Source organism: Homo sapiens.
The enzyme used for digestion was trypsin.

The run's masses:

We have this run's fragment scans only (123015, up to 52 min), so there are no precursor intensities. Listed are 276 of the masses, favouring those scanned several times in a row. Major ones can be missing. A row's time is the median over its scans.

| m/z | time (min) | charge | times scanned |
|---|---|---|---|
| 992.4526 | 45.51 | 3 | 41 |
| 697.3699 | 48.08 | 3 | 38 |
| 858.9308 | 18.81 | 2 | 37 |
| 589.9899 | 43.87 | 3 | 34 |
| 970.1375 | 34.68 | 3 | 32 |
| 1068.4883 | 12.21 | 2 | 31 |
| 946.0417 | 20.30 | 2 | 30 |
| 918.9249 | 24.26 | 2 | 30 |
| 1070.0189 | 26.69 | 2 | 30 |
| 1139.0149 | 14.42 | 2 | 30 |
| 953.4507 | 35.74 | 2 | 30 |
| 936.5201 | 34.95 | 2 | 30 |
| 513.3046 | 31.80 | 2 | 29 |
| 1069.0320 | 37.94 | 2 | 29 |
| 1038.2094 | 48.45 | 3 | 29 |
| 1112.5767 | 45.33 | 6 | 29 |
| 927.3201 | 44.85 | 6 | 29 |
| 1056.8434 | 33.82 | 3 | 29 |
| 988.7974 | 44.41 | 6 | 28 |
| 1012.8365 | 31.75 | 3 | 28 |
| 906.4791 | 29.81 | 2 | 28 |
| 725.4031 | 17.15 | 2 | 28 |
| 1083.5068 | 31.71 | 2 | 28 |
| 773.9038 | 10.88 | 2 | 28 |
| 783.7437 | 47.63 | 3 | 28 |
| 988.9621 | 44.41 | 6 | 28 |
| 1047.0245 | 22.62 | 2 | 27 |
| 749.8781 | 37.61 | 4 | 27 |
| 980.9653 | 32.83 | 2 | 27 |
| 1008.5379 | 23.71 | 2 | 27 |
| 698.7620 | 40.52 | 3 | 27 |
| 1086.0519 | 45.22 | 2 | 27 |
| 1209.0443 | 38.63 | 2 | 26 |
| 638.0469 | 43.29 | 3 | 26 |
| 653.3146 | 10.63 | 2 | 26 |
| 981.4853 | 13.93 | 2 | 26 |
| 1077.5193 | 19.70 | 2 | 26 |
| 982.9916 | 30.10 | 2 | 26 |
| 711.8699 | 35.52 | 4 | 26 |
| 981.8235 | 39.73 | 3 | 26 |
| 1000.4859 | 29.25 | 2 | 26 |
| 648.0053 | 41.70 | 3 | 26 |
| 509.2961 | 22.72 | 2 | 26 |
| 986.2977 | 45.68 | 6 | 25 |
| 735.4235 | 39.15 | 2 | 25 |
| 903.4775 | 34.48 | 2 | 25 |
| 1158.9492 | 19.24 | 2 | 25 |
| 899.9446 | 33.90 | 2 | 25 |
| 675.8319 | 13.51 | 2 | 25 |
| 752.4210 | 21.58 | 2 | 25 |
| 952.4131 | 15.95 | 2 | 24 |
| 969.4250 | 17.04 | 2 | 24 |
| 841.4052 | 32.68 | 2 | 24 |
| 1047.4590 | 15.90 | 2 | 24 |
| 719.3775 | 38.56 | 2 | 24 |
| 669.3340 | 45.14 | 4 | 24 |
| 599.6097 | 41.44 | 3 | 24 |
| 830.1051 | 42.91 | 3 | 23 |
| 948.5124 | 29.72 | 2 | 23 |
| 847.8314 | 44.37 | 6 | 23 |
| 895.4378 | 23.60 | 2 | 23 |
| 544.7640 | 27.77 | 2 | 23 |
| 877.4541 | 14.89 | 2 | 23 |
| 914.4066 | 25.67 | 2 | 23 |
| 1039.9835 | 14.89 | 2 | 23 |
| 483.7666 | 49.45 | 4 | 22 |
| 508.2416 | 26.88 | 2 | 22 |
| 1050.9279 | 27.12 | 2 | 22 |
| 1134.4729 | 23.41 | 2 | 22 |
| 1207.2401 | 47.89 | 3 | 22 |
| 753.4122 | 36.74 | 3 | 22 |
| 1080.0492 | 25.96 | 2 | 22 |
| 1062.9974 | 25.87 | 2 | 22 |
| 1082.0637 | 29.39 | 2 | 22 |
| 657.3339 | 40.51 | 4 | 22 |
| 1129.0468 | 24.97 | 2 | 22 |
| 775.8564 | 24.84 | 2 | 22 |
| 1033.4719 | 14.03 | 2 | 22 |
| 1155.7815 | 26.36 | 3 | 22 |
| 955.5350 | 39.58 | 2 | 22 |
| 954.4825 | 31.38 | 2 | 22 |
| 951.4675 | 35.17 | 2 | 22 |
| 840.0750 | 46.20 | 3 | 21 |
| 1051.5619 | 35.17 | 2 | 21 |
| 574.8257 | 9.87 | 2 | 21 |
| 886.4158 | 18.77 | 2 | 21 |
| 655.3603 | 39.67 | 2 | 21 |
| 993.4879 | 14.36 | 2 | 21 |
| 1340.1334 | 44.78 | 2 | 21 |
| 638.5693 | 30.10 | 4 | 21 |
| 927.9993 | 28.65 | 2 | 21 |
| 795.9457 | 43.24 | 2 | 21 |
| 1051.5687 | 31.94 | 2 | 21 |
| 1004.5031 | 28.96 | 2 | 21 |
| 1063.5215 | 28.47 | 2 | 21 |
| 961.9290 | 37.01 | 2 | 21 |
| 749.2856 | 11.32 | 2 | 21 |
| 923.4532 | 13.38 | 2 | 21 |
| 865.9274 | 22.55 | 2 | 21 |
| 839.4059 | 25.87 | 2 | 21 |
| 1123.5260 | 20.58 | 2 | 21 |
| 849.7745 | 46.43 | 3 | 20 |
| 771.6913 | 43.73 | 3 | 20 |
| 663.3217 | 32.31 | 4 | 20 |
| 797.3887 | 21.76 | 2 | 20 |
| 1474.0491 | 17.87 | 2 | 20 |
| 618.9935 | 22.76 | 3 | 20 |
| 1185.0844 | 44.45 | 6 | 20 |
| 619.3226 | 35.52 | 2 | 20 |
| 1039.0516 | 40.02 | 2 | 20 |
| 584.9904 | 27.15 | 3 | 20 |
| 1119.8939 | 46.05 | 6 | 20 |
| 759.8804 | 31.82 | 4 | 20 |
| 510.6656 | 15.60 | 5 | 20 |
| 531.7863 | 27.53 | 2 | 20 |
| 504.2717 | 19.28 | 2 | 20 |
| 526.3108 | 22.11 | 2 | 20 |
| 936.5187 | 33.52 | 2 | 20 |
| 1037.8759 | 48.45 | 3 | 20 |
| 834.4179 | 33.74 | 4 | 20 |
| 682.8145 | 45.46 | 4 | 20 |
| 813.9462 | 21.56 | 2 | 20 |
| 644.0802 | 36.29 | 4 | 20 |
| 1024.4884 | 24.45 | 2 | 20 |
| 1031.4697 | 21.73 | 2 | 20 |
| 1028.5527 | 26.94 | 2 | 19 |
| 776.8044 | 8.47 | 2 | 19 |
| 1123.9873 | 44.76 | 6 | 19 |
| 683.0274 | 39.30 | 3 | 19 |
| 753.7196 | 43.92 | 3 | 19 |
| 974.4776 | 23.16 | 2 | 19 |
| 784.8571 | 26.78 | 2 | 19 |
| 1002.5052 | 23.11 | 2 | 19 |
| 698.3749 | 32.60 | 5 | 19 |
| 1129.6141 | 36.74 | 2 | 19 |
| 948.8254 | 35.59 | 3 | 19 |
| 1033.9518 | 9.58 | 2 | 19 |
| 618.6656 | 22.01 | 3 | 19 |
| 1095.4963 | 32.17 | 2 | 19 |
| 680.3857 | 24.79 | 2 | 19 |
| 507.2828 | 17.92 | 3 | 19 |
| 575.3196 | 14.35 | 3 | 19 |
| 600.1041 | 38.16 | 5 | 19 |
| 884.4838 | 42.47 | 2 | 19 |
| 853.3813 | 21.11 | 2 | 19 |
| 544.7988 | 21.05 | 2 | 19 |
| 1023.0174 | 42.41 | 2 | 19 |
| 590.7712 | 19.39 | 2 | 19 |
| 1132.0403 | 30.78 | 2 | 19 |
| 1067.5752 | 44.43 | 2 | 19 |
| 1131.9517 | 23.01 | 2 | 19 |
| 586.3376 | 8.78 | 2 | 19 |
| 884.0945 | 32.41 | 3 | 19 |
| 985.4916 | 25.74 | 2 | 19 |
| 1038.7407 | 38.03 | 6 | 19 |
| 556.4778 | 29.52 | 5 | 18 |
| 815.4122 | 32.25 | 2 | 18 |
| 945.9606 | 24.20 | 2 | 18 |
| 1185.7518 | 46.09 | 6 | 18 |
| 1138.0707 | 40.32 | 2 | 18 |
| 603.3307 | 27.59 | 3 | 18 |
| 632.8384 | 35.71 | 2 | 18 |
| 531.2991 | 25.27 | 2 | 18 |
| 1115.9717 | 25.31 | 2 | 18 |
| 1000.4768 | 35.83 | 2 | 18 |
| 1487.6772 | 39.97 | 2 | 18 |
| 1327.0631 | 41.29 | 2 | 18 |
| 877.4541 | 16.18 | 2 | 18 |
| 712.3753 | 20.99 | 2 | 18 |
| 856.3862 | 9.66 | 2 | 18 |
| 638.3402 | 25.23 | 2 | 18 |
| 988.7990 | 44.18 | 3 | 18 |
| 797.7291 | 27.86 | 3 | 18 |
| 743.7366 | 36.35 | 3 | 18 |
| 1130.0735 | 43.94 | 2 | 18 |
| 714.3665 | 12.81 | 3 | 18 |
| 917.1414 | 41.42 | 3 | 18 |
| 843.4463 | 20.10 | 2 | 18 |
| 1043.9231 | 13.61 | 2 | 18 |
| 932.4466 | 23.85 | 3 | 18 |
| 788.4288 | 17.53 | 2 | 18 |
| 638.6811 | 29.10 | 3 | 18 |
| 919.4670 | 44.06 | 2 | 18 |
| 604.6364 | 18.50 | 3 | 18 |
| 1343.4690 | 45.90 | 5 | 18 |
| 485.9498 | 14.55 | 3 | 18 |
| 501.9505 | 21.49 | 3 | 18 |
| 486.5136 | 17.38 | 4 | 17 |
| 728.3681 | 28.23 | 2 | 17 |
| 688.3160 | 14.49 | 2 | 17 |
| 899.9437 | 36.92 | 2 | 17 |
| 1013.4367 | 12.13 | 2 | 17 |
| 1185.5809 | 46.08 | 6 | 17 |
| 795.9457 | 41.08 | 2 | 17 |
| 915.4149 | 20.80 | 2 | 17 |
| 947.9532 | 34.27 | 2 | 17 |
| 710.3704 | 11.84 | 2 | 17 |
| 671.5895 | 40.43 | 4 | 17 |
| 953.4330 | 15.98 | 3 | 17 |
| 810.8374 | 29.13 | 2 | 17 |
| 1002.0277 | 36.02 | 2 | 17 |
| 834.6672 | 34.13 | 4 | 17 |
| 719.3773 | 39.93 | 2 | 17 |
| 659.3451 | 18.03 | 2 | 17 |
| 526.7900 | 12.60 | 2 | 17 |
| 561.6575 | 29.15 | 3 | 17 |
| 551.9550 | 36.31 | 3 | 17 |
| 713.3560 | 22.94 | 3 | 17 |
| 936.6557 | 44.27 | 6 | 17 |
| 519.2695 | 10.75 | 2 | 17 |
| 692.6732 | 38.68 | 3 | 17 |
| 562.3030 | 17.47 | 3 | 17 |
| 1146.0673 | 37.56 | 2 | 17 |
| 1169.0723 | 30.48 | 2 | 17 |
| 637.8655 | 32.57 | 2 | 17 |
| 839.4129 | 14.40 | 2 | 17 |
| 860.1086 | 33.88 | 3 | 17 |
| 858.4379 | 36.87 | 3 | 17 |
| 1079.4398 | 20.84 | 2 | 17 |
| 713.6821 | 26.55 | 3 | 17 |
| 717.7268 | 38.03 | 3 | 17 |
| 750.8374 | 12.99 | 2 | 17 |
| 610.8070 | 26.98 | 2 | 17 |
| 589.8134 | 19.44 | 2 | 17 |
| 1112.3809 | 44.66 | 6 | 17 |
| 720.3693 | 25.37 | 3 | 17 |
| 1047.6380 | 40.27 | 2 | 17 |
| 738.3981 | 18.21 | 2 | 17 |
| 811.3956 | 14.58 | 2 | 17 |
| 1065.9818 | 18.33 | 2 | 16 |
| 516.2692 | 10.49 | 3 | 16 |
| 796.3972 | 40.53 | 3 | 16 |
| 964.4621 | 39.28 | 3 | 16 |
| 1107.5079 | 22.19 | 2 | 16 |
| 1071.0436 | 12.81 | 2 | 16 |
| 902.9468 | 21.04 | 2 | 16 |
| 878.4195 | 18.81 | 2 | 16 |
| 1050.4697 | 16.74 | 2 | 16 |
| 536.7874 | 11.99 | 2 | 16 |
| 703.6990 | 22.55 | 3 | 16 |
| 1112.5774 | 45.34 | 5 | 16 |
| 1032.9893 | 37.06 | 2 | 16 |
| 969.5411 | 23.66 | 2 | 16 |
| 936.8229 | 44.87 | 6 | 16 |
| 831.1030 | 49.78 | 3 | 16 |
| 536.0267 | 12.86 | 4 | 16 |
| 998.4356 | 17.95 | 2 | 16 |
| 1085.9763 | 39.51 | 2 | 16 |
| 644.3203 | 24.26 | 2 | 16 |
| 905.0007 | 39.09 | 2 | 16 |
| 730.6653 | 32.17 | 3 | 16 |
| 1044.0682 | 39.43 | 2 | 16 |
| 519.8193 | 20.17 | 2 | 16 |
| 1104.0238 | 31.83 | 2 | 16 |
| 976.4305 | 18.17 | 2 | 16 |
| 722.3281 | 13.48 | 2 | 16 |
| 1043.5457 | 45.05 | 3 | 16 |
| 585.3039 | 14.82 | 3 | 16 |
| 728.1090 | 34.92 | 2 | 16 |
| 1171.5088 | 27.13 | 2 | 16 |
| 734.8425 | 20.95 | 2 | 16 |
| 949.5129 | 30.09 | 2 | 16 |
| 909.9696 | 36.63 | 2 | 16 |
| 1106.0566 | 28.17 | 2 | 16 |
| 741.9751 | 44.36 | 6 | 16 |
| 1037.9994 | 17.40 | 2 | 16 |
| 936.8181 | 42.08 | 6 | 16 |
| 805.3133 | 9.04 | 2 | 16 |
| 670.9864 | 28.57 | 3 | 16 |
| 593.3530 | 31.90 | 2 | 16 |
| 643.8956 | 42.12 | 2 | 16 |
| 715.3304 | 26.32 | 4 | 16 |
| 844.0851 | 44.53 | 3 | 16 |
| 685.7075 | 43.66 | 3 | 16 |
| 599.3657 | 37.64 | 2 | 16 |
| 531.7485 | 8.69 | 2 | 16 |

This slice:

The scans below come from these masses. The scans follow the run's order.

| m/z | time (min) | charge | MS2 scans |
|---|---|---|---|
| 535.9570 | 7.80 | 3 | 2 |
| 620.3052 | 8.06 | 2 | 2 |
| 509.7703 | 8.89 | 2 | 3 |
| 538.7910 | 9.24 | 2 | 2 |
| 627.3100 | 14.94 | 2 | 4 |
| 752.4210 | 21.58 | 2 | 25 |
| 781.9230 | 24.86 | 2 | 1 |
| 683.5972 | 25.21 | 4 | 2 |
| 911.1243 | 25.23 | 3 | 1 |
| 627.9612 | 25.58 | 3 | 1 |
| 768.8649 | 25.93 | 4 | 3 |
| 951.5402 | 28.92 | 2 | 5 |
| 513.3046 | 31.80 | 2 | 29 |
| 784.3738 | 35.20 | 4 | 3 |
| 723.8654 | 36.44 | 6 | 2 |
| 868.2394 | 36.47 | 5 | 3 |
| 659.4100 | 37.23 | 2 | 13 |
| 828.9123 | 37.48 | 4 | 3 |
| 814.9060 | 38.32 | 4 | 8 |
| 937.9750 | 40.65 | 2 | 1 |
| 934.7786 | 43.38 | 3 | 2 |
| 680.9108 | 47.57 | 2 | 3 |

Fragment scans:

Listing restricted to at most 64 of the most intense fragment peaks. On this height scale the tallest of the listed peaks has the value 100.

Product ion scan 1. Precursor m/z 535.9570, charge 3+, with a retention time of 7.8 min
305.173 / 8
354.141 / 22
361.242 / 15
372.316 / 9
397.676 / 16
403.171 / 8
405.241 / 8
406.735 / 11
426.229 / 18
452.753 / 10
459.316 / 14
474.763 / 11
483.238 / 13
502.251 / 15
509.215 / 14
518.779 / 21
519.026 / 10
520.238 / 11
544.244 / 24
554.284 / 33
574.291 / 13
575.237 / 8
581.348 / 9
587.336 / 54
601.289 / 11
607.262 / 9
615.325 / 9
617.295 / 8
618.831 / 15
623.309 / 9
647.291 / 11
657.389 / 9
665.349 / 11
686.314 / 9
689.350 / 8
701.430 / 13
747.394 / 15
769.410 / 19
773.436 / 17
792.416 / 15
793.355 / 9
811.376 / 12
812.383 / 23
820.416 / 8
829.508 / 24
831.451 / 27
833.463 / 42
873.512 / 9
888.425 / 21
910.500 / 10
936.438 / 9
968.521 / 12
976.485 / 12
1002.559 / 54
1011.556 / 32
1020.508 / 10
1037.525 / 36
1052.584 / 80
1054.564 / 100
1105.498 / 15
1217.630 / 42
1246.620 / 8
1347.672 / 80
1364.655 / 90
Annotated peaks: 361.242 (y3 +TIK); 587.336 (y5 +PE); 773.436 (y7 +VS); 910.500 (y8 +H); 1364.655 (y12); 305.173 (b5++); 623.309 (b11++); 1217.630 (y11-H2O)
Peptide candidates:
1. LKETHSHVSPETIK (confidence 90%)

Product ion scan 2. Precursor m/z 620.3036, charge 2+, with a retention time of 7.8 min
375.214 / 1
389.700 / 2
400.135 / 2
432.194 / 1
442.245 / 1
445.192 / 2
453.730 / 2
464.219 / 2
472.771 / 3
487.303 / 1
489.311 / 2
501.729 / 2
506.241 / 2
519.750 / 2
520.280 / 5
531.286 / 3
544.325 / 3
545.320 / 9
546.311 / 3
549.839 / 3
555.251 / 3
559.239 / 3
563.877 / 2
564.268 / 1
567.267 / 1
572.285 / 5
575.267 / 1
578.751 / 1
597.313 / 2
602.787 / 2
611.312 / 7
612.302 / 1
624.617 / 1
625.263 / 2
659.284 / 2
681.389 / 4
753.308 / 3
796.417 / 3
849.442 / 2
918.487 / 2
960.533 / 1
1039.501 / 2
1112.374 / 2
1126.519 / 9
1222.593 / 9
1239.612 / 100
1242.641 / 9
Annotated peaks: 487.303 (y4); 544.325 (y5 +G); 681.389 (y6 +H); 796.417 (y7 +N(deam)); 1039.501 (y9 +NE); 1126.519 (y10 +S); 559.239 (b5); 753.308 (b7 +HG); 555.251 (y10-NH3++); 611.312 (prec-H2O++); 1239.612 (prec)
Peptide candidates:
1. LSNEN(deam)HGIAQR (confidence 75%)
2. LSN(deam)ENHGIAQR (confidence 15%)

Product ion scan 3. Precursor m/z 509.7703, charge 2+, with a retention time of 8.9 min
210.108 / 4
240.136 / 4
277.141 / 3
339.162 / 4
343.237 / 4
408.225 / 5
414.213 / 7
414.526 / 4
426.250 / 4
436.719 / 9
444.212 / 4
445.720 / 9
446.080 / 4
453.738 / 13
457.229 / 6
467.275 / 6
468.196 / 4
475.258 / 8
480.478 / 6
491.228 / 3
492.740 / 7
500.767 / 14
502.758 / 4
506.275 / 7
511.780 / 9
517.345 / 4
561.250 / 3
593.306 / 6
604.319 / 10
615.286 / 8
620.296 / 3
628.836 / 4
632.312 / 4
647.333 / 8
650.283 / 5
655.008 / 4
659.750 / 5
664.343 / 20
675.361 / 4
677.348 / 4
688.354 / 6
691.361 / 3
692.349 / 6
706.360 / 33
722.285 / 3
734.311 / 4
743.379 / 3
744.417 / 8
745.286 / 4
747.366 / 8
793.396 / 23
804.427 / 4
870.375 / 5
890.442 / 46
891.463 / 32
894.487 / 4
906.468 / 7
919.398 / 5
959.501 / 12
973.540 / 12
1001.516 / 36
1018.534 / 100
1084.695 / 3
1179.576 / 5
Annotated peaks: 506.275 (y4); 593.306 (y5 +S); 664.343 (y6 +A); 793.396 (y7 +E); 890.442 (y8 +P); 445.720 (y8++); 747.366 (b7); 436.719 (y8-H2O++); 408.225 (b4-H2O); 500.767 (prec-H2O++); 1018.534 (prec)
Peptide candidates:
1. KPEASFSPR (confidence 99%)

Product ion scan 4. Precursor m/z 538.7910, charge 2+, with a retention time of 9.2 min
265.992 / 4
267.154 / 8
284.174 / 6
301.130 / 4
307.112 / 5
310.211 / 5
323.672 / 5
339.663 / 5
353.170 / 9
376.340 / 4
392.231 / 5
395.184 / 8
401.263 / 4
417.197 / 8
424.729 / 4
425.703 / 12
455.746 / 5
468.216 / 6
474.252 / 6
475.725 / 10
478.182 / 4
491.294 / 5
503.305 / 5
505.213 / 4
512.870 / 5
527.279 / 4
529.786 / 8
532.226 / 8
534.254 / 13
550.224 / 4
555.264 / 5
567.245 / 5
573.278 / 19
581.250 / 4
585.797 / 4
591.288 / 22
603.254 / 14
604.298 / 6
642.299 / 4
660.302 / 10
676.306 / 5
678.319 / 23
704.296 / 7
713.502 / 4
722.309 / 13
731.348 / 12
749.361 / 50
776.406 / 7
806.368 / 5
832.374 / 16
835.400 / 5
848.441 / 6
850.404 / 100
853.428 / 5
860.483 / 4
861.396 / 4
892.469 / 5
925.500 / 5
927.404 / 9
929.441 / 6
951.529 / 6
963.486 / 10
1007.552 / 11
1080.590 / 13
Annotated peaks: 284.174 (y2 +HK); 591.288 (y5 +GSY); 678.319 (y6 +S); 339.663 (y6++); 749.361 (y7 +A); 850.404 (y8 +T); 425.703 (y8++); 963.486 (y9 +I); 573.278 (y5-H2O); 660.302 (y6-H2O); 731.348 (y7-H2O); 417.197 (y8-NH3++); 310.211 (b3-H2O); 529.786 (prec-H2O++); 301.130 (int YH)
Peptide candidates:
1. LITASGSYHK (confidence 99%)

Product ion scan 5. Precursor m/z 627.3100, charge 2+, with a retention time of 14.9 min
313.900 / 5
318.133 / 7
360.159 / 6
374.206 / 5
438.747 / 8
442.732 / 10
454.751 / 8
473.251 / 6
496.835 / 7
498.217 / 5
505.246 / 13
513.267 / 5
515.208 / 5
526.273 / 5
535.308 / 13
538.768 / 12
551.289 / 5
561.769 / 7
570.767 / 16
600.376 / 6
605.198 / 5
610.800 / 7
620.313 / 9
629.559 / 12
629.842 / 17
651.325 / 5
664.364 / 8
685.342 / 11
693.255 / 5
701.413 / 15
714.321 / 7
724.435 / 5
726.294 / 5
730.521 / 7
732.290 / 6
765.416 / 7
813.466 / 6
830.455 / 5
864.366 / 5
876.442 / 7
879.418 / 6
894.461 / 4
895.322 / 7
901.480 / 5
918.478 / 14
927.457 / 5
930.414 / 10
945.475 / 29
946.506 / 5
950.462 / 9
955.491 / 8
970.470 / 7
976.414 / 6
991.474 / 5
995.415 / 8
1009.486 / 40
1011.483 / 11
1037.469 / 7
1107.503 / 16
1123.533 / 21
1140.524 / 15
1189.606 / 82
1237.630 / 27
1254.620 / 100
Annotated peaks: 664.364 (y5); 765.416 (y6 +T); 894.461 (y7 +E); 1009.486 (y8 +D); 505.246 (y8++); 1140.524 (y9 +M); 570.767 (y9++); 360.159 (b3 +LMD); 1107.503 (b9); 701.413 (y6-CH4SO); 374.206 (y6-H2O++); 830.455 (y7-CH4SO); 876.442 (y7-H2O); 991.474 (y8-H2O); 538.768 (y9-CH4SO++); 976.414 (b8-H2O)
Peptide candidates:
1. LMDETM(ox)KELK (confidence 99%)

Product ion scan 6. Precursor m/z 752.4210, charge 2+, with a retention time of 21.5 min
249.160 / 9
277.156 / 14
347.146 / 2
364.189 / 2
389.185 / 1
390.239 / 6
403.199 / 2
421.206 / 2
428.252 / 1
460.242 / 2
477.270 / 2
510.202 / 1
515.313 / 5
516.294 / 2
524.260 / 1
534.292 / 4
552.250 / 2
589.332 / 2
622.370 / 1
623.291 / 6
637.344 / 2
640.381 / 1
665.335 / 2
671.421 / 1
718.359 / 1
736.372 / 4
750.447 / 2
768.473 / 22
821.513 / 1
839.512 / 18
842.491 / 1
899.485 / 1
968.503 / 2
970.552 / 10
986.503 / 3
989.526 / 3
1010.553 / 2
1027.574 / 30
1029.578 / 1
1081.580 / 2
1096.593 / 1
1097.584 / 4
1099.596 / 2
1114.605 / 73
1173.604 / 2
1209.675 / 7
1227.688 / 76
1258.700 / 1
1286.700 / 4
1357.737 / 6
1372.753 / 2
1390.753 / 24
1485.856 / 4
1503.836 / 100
Annotated peaks: 671.421 (y6); 768.473 (y7 +P); 839.512 (y8 +A); 970.552 (y9 +M); 1027.574 (y10 +G); 1114.605 (y11 +S); 1227.688 (y12 +I); 1390.753 (y13 +Y); 277.156 (b2 +IY); 390.239 (b3 +I); 477.270 (b4 +S); 534.292 (b5 +G); 665.335 (b6 +M); 736.372 (b7 +A); 989.526 (b9 +PR); 1173.604 (b11 +PS); 1286.700 (b12 +L); 1357.737 (b13 +A); 1010.553 (y10-NH3); 1096.593 (y11-H2O); 1097.584 (y11-NH3); 1209.675 (y12-H2O); 1372.753 (y13-H2O); 718.359 (b7-H2O); 249.160 (a2); 1258.700 (a12); 1503.836 (prec); 364.189 (int YIS); 389.185 (int ISGM); 421.206 (int YISG); 622.370 (int PRPSLA)
Peptide candidates:
1. IYISGMAPRPSLAK (confidence 99%)

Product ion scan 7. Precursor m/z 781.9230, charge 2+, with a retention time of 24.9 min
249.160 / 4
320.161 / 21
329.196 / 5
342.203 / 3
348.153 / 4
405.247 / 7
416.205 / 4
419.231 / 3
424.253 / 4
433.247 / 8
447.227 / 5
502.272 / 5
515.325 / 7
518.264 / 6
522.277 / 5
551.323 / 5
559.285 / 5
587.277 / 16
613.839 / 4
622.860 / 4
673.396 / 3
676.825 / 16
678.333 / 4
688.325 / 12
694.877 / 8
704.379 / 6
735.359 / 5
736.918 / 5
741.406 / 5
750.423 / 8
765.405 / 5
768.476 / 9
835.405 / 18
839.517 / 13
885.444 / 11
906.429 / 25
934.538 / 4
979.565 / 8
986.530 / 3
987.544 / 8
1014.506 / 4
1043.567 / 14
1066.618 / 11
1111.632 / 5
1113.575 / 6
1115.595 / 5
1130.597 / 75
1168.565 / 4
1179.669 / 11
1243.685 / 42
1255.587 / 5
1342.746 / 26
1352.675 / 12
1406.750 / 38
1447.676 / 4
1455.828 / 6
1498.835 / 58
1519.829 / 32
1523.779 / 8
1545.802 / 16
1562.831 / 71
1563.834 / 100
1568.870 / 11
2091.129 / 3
Annotated peaks: 515.325 (y5); 768.476 (y7 +PR); 839.517 (y8 +A); 986.530 (y9 +M(ox)); 1043.567 (y10 +G); 522.277 (y10++); 1130.597 (y11 +S); 1243.685 (y12 +I); 1406.750 (y13 +Y); 320.161 (b2 +(carb)-IY); 433.247 (b3 +I); 979.565 (y10-CH4SO); 1113.575 (y11-NH3); 613.839 (y12-NH3++); 1342.746 (y13-CH4SO); 694.877 (y13-H2O++); 502.272 (b4-H2O); 559.285 (b5-H2O); 405.247 (a3); 1562.831 (prec); 1563.834 (prec iso1)
Peptide candidates:
1. (carb)-IYISGM(ox)APRPSLAK (confidence 85%)

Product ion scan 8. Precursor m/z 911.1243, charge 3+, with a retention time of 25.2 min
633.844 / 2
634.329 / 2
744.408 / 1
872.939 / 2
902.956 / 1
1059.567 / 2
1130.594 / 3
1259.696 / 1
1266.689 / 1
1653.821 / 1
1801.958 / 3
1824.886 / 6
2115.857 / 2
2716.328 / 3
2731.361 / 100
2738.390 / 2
Annotated peaks: 1059.567 (y10); 1130.594 (y11 +A); 2731.361 (prec)
Peptide candidates:
1. FSSHGC(cam)KELENALKAASGTQNNVLR (confidence 60%)

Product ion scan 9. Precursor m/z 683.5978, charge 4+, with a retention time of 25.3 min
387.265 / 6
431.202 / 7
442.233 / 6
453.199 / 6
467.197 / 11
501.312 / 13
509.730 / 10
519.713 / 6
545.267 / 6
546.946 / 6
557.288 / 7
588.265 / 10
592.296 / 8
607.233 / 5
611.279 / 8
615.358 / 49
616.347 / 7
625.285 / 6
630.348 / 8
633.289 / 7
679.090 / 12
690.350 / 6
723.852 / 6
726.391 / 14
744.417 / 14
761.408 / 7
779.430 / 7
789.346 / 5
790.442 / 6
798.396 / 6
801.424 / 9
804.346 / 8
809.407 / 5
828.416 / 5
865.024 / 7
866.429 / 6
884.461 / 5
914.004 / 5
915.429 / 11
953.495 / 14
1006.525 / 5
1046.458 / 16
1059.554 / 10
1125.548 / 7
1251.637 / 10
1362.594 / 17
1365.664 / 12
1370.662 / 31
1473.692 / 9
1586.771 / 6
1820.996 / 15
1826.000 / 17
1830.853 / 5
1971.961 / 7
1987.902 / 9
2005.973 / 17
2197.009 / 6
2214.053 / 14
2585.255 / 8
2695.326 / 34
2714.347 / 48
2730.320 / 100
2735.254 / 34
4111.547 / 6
Annotated peaks: 387.265 (y3 +VLR); 501.312 (y4 +N); 615.358 (y5 +N); 1059.554 (y10); 804.346 (b7); 467.197 (b8++ +E); 1046.458 (b9 +L); 588.265 (b10++ +E); 1473.692 (b13 +NAL); 1830.853 (b17); 726.391 (y6-NH3); 884.461 (y8-NH3); 442.233 (y8-H2O++); 557.288 (y11-NH3++); 1971.961 (b19-NH3); 2214.053 (b21-NH3); 679.090 (prec-H2O++++)
Peptide candidates:
1. FSSHGC(cam)KELENALKAASGTQNNVLR (confidence 90%)

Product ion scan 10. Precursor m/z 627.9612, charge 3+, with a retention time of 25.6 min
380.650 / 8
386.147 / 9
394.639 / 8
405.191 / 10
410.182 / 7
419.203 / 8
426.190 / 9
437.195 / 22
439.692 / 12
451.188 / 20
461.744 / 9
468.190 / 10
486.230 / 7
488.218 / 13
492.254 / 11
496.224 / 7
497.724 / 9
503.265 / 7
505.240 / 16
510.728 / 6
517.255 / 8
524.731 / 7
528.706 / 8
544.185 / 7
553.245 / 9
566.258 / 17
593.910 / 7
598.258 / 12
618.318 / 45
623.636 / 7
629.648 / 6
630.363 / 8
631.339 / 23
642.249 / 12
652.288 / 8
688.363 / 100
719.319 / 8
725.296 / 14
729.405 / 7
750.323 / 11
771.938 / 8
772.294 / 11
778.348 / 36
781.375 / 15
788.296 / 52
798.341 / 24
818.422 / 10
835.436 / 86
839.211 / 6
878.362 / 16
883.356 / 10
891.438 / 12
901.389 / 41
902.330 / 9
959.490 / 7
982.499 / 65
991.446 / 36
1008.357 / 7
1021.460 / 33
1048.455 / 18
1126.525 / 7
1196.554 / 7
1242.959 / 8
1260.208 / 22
Annotated peaks: 505.240 (y4); 618.318 (y5 +L); 778.348 (y6 +C(cam)); 891.438 (y7 +L); 878.362 (b7); 439.692 (b7++); 991.446 (b8 +L); 496.224 (b8++); 488.218 (y4-NH3)
Peptide candidates:
1. ADRDQYELLC(cam)LDNTR (confidence 90%)

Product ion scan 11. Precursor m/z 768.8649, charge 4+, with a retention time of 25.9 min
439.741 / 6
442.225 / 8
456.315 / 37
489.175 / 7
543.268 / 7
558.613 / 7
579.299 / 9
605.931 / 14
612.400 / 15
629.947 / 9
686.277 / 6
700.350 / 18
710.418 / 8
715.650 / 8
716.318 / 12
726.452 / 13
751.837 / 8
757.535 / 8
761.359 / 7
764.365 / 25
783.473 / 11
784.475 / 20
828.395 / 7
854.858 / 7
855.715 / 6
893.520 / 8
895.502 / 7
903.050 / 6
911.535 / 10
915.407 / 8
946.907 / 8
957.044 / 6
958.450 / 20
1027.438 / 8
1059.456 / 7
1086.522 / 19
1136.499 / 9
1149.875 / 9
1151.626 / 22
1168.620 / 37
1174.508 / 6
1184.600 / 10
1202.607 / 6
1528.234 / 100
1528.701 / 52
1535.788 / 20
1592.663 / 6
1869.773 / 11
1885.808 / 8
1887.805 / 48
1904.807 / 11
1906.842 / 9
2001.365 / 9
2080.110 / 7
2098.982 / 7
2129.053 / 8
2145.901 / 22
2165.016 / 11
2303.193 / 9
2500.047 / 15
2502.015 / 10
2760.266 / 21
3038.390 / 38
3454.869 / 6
Annotated peaks: 456.315 (y4); 612.400 (y6 +GV); 726.452 (y7 +N); 783.473 (y8 +G); 911.535 (y9 +Q); 1168.620 (y11 +PC(cam)); 700.350 (y13++ +C(cam)A); 2098.982 (y19); 2760.266 (y24); 958.450 (y25+++ +L); 442.225 (b4); 1202.607 (b10); 1904.807 (b16); 828.395 (b7-H2O); 1086.522 (b9-NH3); 543.268 (b9-H2O++); 1184.600 (b10-H2O); 1887.805 (b16-NH3); 1136.499 (b19-H2O++); 2500.047 (b22-H2O); 764.365 (prec-H2O++++)
Peptide candidates:
1. QALEEFQKEVSSC(cam)HC(cam)APC(cam)QGNGVPVLK (confidence 90%)

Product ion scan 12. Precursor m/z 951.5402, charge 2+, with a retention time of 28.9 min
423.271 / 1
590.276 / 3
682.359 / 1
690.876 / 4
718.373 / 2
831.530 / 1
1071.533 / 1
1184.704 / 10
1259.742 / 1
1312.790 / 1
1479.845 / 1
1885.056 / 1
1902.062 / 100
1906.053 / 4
Annotated peaks: 831.530 (y7); 1184.704 (y11); 1312.790 (y12 +K); 590.276 (b4); 718.373 (b5 +K); 1071.533 (b9); 690.876 (b12++ +PVL); 682.359 (b12-NH3++); 1902.062 (prec)
Peptide candidates:
1. WFQQKPGQAPVLVIYK (confidence 90%)

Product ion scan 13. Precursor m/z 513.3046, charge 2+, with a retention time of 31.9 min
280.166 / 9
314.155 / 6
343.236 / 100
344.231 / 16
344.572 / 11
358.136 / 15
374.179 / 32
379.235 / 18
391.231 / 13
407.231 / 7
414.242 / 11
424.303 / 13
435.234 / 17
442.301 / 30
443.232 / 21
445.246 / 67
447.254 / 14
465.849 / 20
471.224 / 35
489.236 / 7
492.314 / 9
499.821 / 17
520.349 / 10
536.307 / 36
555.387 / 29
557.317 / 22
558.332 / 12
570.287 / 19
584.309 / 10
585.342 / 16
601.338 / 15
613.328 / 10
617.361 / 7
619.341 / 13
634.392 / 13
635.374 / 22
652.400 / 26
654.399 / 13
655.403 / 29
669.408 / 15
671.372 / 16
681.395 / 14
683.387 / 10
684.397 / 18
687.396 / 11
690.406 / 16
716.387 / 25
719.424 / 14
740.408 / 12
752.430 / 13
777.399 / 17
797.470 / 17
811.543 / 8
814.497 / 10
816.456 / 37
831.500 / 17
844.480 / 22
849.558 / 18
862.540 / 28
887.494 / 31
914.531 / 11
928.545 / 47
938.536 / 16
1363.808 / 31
Annotated peaks: nothing assigned
Peptide candidates: unidentified

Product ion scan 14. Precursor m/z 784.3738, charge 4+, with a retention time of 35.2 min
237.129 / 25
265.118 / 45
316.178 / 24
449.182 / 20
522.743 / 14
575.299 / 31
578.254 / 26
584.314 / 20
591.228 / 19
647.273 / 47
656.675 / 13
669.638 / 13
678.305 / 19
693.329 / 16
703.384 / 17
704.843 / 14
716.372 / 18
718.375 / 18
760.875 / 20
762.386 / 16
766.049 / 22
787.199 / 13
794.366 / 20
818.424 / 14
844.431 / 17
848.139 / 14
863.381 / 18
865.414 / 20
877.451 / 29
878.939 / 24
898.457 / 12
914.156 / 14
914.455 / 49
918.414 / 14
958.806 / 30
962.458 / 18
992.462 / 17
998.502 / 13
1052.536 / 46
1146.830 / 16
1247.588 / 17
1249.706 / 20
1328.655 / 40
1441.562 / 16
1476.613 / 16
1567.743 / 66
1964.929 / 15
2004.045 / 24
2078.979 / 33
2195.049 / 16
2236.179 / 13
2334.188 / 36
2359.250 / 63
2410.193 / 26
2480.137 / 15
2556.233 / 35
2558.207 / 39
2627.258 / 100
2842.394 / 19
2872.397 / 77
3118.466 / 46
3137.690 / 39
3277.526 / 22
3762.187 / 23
Annotated peaks: nothing assigned
Peptide candidates: none found

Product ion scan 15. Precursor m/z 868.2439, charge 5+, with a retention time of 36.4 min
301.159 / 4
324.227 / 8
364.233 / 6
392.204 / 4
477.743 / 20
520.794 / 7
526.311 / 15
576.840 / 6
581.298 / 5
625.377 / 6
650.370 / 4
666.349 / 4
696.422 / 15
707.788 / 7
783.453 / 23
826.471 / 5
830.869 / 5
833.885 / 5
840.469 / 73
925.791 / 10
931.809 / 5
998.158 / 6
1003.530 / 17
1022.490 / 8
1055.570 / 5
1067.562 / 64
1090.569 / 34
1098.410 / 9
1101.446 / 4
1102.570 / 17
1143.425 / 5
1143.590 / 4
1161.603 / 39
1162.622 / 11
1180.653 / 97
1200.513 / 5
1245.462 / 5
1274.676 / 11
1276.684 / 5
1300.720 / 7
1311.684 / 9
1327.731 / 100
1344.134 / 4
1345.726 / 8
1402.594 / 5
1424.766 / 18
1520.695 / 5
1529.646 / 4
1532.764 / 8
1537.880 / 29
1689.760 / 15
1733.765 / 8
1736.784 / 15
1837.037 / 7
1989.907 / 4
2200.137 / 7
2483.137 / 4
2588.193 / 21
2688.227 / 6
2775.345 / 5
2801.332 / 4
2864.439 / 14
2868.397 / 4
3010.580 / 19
Annotated peaks: 526.311 (y4); 625.377 (y5 +V); 696.422 (y6 +A); 783.453 (y7 +S); 840.469 (y8 +G); 1003.530 (y9 +Y); 1090.569 (y10 +S); 1161.603 (y11 +A); 581.298 (y11++); 1274.676 (y12 +I); 1345.726 (y13 +A); 2588.193 (y24); 1344.134 (y25++ +V); 364.233 (b3 +LLH); 1067.562 (b9); 1180.653 (b10 +L); 1327.731 (b11 +F); 1424.766 (b12 +P); 1537.880 (b13 +I); 1837.037 (b16 +IVS); 931.809 (b24+++); 2864.439 (b25 +A); 998.158 (b26+++ +Q); 1143.590 (y11-H2O); 2483.137 (y23-H2O); 1162.622 (b10-H2O); 2775.345 (b24-H2O); 324.227 (int PII)
Peptide candidates:
1. LLHYRPSAELFPIIVSQDC(cam)GHEETAQAIASYGSAVTHIR (confidence 99%)

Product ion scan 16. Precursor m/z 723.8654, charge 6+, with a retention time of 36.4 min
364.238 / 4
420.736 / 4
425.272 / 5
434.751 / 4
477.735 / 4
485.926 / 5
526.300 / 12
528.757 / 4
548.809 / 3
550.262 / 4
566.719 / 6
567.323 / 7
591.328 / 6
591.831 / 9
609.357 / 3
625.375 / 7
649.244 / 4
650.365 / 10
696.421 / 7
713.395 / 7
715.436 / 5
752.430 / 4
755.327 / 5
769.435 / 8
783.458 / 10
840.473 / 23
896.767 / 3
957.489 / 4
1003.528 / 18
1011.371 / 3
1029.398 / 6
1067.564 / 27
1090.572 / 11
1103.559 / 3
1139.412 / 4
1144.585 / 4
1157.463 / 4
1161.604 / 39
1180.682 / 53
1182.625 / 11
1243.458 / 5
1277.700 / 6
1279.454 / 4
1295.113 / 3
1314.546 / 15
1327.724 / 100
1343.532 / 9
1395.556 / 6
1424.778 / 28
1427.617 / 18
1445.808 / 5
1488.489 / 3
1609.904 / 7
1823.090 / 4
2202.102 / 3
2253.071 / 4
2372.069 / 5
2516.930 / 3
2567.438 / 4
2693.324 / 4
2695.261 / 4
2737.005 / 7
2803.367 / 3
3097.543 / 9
Compared with scan 15, the neutral mass is about 0.97 Da heavier. Shared peaks include that scan's y4, y5, y6, y7, y8, y9, y10 and y11.
Annotated peaks: 425.272 (y3 +HIR); 526.300 (y4 +T); 625.375 (y5 +V); 696.421 (y6 +A); 783.458 (y7 +S); 840.473 (y8 +G); 420.736 (y8++); 1003.528 (y9 +Y); 1090.572 (y10 +S); 1161.604 (y11 +A); 1295.113 (y24++); 896.767 (y25+++ +V); 364.238 (b3 +LLH); 1067.564 (b9); 1327.724 (b11 +LF); 1424.778 (b12 +P); 769.435 (b13++ +I); 2693.324 (b23); 1144.585 (y11-NH3)
Peptide candidates:
1. LLHYRPSAELFPIIVSQ(deam)DC(cam)GHEETAQAIASYGSAVTHIR (confidence 55%)
2. LLHYRPSAELFPIIVSQDC(cam)GHEETAQ(deam)AIASYGSAVTHIR (confidence 20%)
3. LLHYRPSAELFPIIVSQDC(cam)GHEETAQAIASYGSAVTHIR picked at isotope +1 (confidence 10%)

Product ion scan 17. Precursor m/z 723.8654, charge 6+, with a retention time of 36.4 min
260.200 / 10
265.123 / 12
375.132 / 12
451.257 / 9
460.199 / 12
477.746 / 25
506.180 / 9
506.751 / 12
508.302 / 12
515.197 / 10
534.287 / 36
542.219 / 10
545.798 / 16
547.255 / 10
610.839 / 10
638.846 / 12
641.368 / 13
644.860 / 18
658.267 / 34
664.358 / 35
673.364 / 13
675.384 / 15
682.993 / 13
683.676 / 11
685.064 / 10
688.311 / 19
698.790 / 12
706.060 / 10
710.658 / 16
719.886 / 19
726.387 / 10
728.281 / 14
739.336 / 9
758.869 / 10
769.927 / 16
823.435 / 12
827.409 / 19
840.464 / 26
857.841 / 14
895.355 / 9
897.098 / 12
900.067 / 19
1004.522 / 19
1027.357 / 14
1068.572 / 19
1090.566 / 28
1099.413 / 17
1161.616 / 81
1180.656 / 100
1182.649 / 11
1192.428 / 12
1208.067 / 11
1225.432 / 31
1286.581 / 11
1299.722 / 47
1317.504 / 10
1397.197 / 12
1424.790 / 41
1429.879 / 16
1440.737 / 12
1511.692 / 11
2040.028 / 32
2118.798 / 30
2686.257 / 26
Annotated peaks: 840.464 (y8); 1090.566 (y10 +SY); 1161.616 (y11 +A); 673.364 (y13++ +AI); 823.435 (y16++ +TAQ); 534.287 (b9++); 1180.656 (b10 +L); 664.358 (b11++ +F); 1424.790 (b12 +P); 1397.197 (b24++); 508.302 (y4-H2O)
Peptide candidates:
1. LLHYRPSAELFPIIVSQDC(cam)GHEETAQAIASYGSAVTHIR picked at isotope +1 (confidence 50%)
2. LLHYRPSAELFPIIVSQDC(cam)GHEETAQ(deam)AIASYGSAVTHIR (confidence 25%)
3. LLHYRPSAELFPIIVSQ(deam)DC(cam)GHEETAQAIASYGSAVTHIR (confidence 10%)

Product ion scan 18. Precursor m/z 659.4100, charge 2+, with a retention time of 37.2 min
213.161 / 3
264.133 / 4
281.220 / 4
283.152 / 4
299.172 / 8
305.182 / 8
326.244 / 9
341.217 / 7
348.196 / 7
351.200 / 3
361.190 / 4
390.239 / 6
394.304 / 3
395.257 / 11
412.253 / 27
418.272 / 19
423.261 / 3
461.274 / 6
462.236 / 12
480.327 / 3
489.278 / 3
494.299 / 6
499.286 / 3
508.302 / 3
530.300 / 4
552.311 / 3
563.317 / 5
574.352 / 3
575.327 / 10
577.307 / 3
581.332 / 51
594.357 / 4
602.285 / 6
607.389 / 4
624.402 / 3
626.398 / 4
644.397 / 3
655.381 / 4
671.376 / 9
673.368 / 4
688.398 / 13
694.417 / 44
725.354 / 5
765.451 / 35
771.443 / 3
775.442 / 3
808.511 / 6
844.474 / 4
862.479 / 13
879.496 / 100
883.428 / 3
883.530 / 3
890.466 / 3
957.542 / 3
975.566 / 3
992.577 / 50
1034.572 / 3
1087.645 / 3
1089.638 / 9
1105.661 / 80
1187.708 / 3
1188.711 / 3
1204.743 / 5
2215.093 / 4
Annotated peaks: 305.182 (y3 +SAK); 418.272 (y4 +L); 581.332 (y5 +Y); 694.417 (y6 +I); 765.451 (y7 +A); 879.496 (y8 +N); 992.577 (y9 +L); 1105.661 (y10 +L); 1204.743 (y11 +V); 213.161 (b2 +LV); 326.244 (b3 +L); 624.402 (b6 +LNA); 563.317 (y5-H2O); 862.479 (y8-NH3); 975.566 (y9-NH3); 1087.645 (y10-H2O); 1187.708 (y11-NH3); 594.357 (y11-NH3++); 607.389 (b6-NH3); 883.530 (b8-NH3); 299.172 (int LNA); 341.217 (int LLN); 390.239 (int IYL); 412.253 (int LLNA); 461.274 (int AIYL); 462.236 (int NAIY); 1188.711 (y11-NH3 iso1)
Peptide candidates:
1. LVLLNAIYLSAK (confidence 99%)

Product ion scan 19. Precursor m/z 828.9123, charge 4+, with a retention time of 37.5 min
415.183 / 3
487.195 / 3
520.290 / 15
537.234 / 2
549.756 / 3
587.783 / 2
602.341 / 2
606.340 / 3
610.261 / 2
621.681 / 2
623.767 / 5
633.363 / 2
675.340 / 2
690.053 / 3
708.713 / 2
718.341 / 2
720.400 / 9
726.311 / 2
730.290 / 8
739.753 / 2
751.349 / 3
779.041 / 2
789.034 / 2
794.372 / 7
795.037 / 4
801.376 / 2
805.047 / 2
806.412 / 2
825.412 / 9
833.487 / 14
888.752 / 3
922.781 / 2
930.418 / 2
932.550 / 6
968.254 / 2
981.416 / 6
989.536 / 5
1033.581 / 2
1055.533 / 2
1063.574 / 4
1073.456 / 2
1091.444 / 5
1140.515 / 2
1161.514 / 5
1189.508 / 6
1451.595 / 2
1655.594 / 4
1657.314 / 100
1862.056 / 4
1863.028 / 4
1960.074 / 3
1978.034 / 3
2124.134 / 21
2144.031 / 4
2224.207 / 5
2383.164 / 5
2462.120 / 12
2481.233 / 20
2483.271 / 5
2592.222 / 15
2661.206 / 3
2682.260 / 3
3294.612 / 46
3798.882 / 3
Annotated peaks: 520.290 (y4); 633.363 (y5 +L); 720.400 (y6 +S); 833.487 (y7 +I); 932.550 (y8 +V); 1862.056 (y16); 2124.134 (y18 +FD); 708.713 (y18+++); 730.290 (b6); 415.183 (b7++ +V); 930.418 (b8 +T); 1189.508 (b10 +C(cam)V); 1451.595 (b12 +FD); 726.311 (b12++); 1140.515 (b19++); 794.372 (b20+++ +T); 2462.120 (b21-H2O); 1161.514 (a10)
Peptide candidates:
1. SC(cam)RPNDVTC(cam)VFDPVHTISH(cam)TVISLPTFR (confidence 20%)
2. SC(cam)RPNDVTC(cam)VFDPVH(cam)TISHTVISLPTFR (confidence 20%)

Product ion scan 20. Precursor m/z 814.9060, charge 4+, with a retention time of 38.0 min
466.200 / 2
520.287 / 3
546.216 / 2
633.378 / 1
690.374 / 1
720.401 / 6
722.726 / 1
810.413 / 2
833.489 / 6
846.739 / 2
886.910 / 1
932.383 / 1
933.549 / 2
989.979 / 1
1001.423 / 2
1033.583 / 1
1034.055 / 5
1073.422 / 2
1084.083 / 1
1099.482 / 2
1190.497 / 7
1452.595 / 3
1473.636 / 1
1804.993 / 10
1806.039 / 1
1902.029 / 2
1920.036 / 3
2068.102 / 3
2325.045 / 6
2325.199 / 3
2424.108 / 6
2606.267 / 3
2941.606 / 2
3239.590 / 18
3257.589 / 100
Annotated peaks: 520.287 (y4); 633.378 (y5 +L); 720.401 (y6 +S); 833.489 (y7 +I); 1804.993 (y16); 1920.036 (y17 +D); 1034.055 (y18++ +F); 722.726 (y19+++ +V); 466.200 (b8++); 546.216 (b9++ +C(cam)); 1190.497 (b10 +V); 1452.595 (b12 +FD); 2325.045 (b20); 2424.108 (b21 +V); 1902.029 (y17-H2O); 1073.422 (b9-H2O)
Peptide candidates:
1. SC(cam)RPN(deam)DVTC(cam)VFDPVHTISHTVISLPTFR (confidence 80%)

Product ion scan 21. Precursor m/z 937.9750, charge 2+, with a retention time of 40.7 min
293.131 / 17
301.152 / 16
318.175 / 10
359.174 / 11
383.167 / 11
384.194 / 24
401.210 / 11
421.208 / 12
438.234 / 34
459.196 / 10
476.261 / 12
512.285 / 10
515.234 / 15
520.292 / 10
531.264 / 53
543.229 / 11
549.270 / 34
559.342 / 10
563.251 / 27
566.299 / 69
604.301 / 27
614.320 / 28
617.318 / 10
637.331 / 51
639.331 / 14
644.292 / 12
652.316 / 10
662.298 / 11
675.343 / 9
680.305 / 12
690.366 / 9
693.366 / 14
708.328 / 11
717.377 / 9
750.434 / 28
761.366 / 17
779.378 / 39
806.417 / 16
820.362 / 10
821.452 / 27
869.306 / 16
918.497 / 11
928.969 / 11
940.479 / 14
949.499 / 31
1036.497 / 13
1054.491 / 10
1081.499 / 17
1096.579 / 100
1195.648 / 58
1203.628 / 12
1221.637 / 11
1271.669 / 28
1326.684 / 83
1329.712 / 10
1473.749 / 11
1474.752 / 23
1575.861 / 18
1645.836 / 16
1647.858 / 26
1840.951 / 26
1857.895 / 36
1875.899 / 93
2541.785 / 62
Annotated peaks: 438.234 (y3 +YQK); 566.299 (y4 +Q); 637.331 (y5 +A); 821.452 (y7 +AL); 949.499 (y8 +Q); 1096.579 (y9 +F); 1195.648 (y10 +V); 1326.684 (y11 +M); 1473.749 (y12 +F); 1645.836 (y14 +AT); 301.152 (b3 +TQA); 549.270 (b5 +TF); 680.305 (b6 +M); 779.378 (b7 +V); 1054.491 (b9 +FQ); 421.208 (y3-NH3); 384.194 (b4-H2O); 531.264 (b5-H2O); 662.298 (b6-H2O); 761.366 (b7-H2O); 1036.497 (b9-H2O); 652.316 (a6); 928.969 (prec-H2O++)
Peptide candidates:
1. TQATFMVFQALAQYQK (confidence 99%)

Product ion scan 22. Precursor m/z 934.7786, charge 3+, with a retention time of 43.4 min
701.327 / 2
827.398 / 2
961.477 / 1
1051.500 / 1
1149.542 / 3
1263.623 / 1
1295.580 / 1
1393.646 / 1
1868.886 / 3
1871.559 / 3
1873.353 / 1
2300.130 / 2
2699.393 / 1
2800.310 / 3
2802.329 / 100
Annotated peaks: 701.327 (y5); 961.477 (y7 +FL); 1149.542 (y9 +GM); 2300.130 (y19); 1393.646 (b12); 827.398 (b14++ +FL); 1051.500 (b18++); 2802.329 (prec)
Peptide candidates:
1. DVC(cam)KNYAEAKDVFLGMFLYEYAR (confidence 60%)

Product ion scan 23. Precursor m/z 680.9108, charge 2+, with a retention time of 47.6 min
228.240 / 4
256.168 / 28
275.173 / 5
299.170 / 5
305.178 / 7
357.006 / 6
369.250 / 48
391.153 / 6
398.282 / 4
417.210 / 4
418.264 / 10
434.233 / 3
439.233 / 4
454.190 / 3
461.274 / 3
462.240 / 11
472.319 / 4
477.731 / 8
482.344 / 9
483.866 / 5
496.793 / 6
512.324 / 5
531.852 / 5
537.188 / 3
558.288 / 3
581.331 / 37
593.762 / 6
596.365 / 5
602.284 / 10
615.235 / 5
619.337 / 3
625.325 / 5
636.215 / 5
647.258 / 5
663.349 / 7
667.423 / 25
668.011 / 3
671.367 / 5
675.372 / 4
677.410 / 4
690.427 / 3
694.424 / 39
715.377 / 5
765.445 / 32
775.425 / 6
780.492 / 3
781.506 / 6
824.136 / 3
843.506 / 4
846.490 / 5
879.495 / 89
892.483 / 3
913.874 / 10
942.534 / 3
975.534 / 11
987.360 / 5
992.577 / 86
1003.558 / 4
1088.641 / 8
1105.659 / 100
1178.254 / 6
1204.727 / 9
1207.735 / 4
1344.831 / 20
Relative to scan 18, this peptide measures about 43.00 Da heavier. The peaks in common include that scan's y4, y5, y6, y7, y8, y9, y10 and y11. Shifted by that mass: that scan's b2 to 256.168, b3 to 369.250.
Annotated peaks: 305.178 (y3 +SAK); 418.264 (y4 +L); 581.331 (y5 +Y); 694.424 (y6 +I); 765.445 (y7 +A); 879.495 (y8 +N); 992.577 (y9 +L); 496.793 (y9++); 1105.659 (y10 +L); 1204.727 (y11 +V); 256.168 (b2 +(carb)-LV); 369.250 (b3 +L); 596.365 (b5 +LN); 667.423 (b6 +A); 780.492 (b7 +I); 975.534 (y9-NH3); 1088.641 (y10-NH3); 299.170 (int LNA); 461.274 (int AIYL)
Peptide candidates:
1. (carb)-LVLLNAIYLSAK (confidence 90%)

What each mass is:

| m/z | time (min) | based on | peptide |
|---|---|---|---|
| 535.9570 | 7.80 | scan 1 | LKETHSHVSPETIK |
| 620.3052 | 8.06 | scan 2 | LSNEN(deam)HGIAQR (site uncertain) |
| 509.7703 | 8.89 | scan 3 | KPEASFSPR |
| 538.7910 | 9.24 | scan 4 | LITASGSYHK |
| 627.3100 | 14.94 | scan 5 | LMDETM(ox)KELK |
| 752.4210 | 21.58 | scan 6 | IYISGMAPRPSLAK |
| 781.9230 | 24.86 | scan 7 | (carb)-IYISGM(ox)APRPSLAK |
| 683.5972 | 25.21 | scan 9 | FSSHGC(cam)KELENALKAASGTQNNVLR |
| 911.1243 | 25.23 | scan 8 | FSSHGC(cam)KELENALKAASGTQNNVLR (uncertain) |
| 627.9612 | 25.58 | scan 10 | ADRDQYELLC(cam)LDNTR |
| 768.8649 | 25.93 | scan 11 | QALEEFQKEVSSC(cam)HC(cam)APC(cam)QGNGVPVLK |
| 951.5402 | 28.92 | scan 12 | WFQQKPGQAPVLVIYK |
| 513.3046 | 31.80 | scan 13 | unknown |
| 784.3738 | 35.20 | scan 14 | unknown |
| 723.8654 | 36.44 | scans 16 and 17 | LLHYRPSAELFPIIVSQ(deam)DC(cam)GHEETAQAIASYGSAVTHIR (uncertain) |
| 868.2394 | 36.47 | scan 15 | LLHYRPSAELFPIIVSQDC(cam)GHEETAQAIASYGSAVTHIR |
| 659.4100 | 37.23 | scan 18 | LVLLNAIYLSAK |
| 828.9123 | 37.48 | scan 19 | SC(cam)RPNDVTC(cam)VFDPVHTISH(cam)TVISLPTFR (only a guess) |
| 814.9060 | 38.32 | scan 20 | SC(cam)RPN(deam)DVTC(cam)VFDPVHTISHTVISLPTFR (uncertain) |
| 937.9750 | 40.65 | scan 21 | TQATFMVFQALAQYQK |
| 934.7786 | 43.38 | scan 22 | DVC(cam)KNYAEAKDVFLGMFLYEYAR (uncertain) |
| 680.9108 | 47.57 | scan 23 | (carb)-LVLLNAIYLSAK |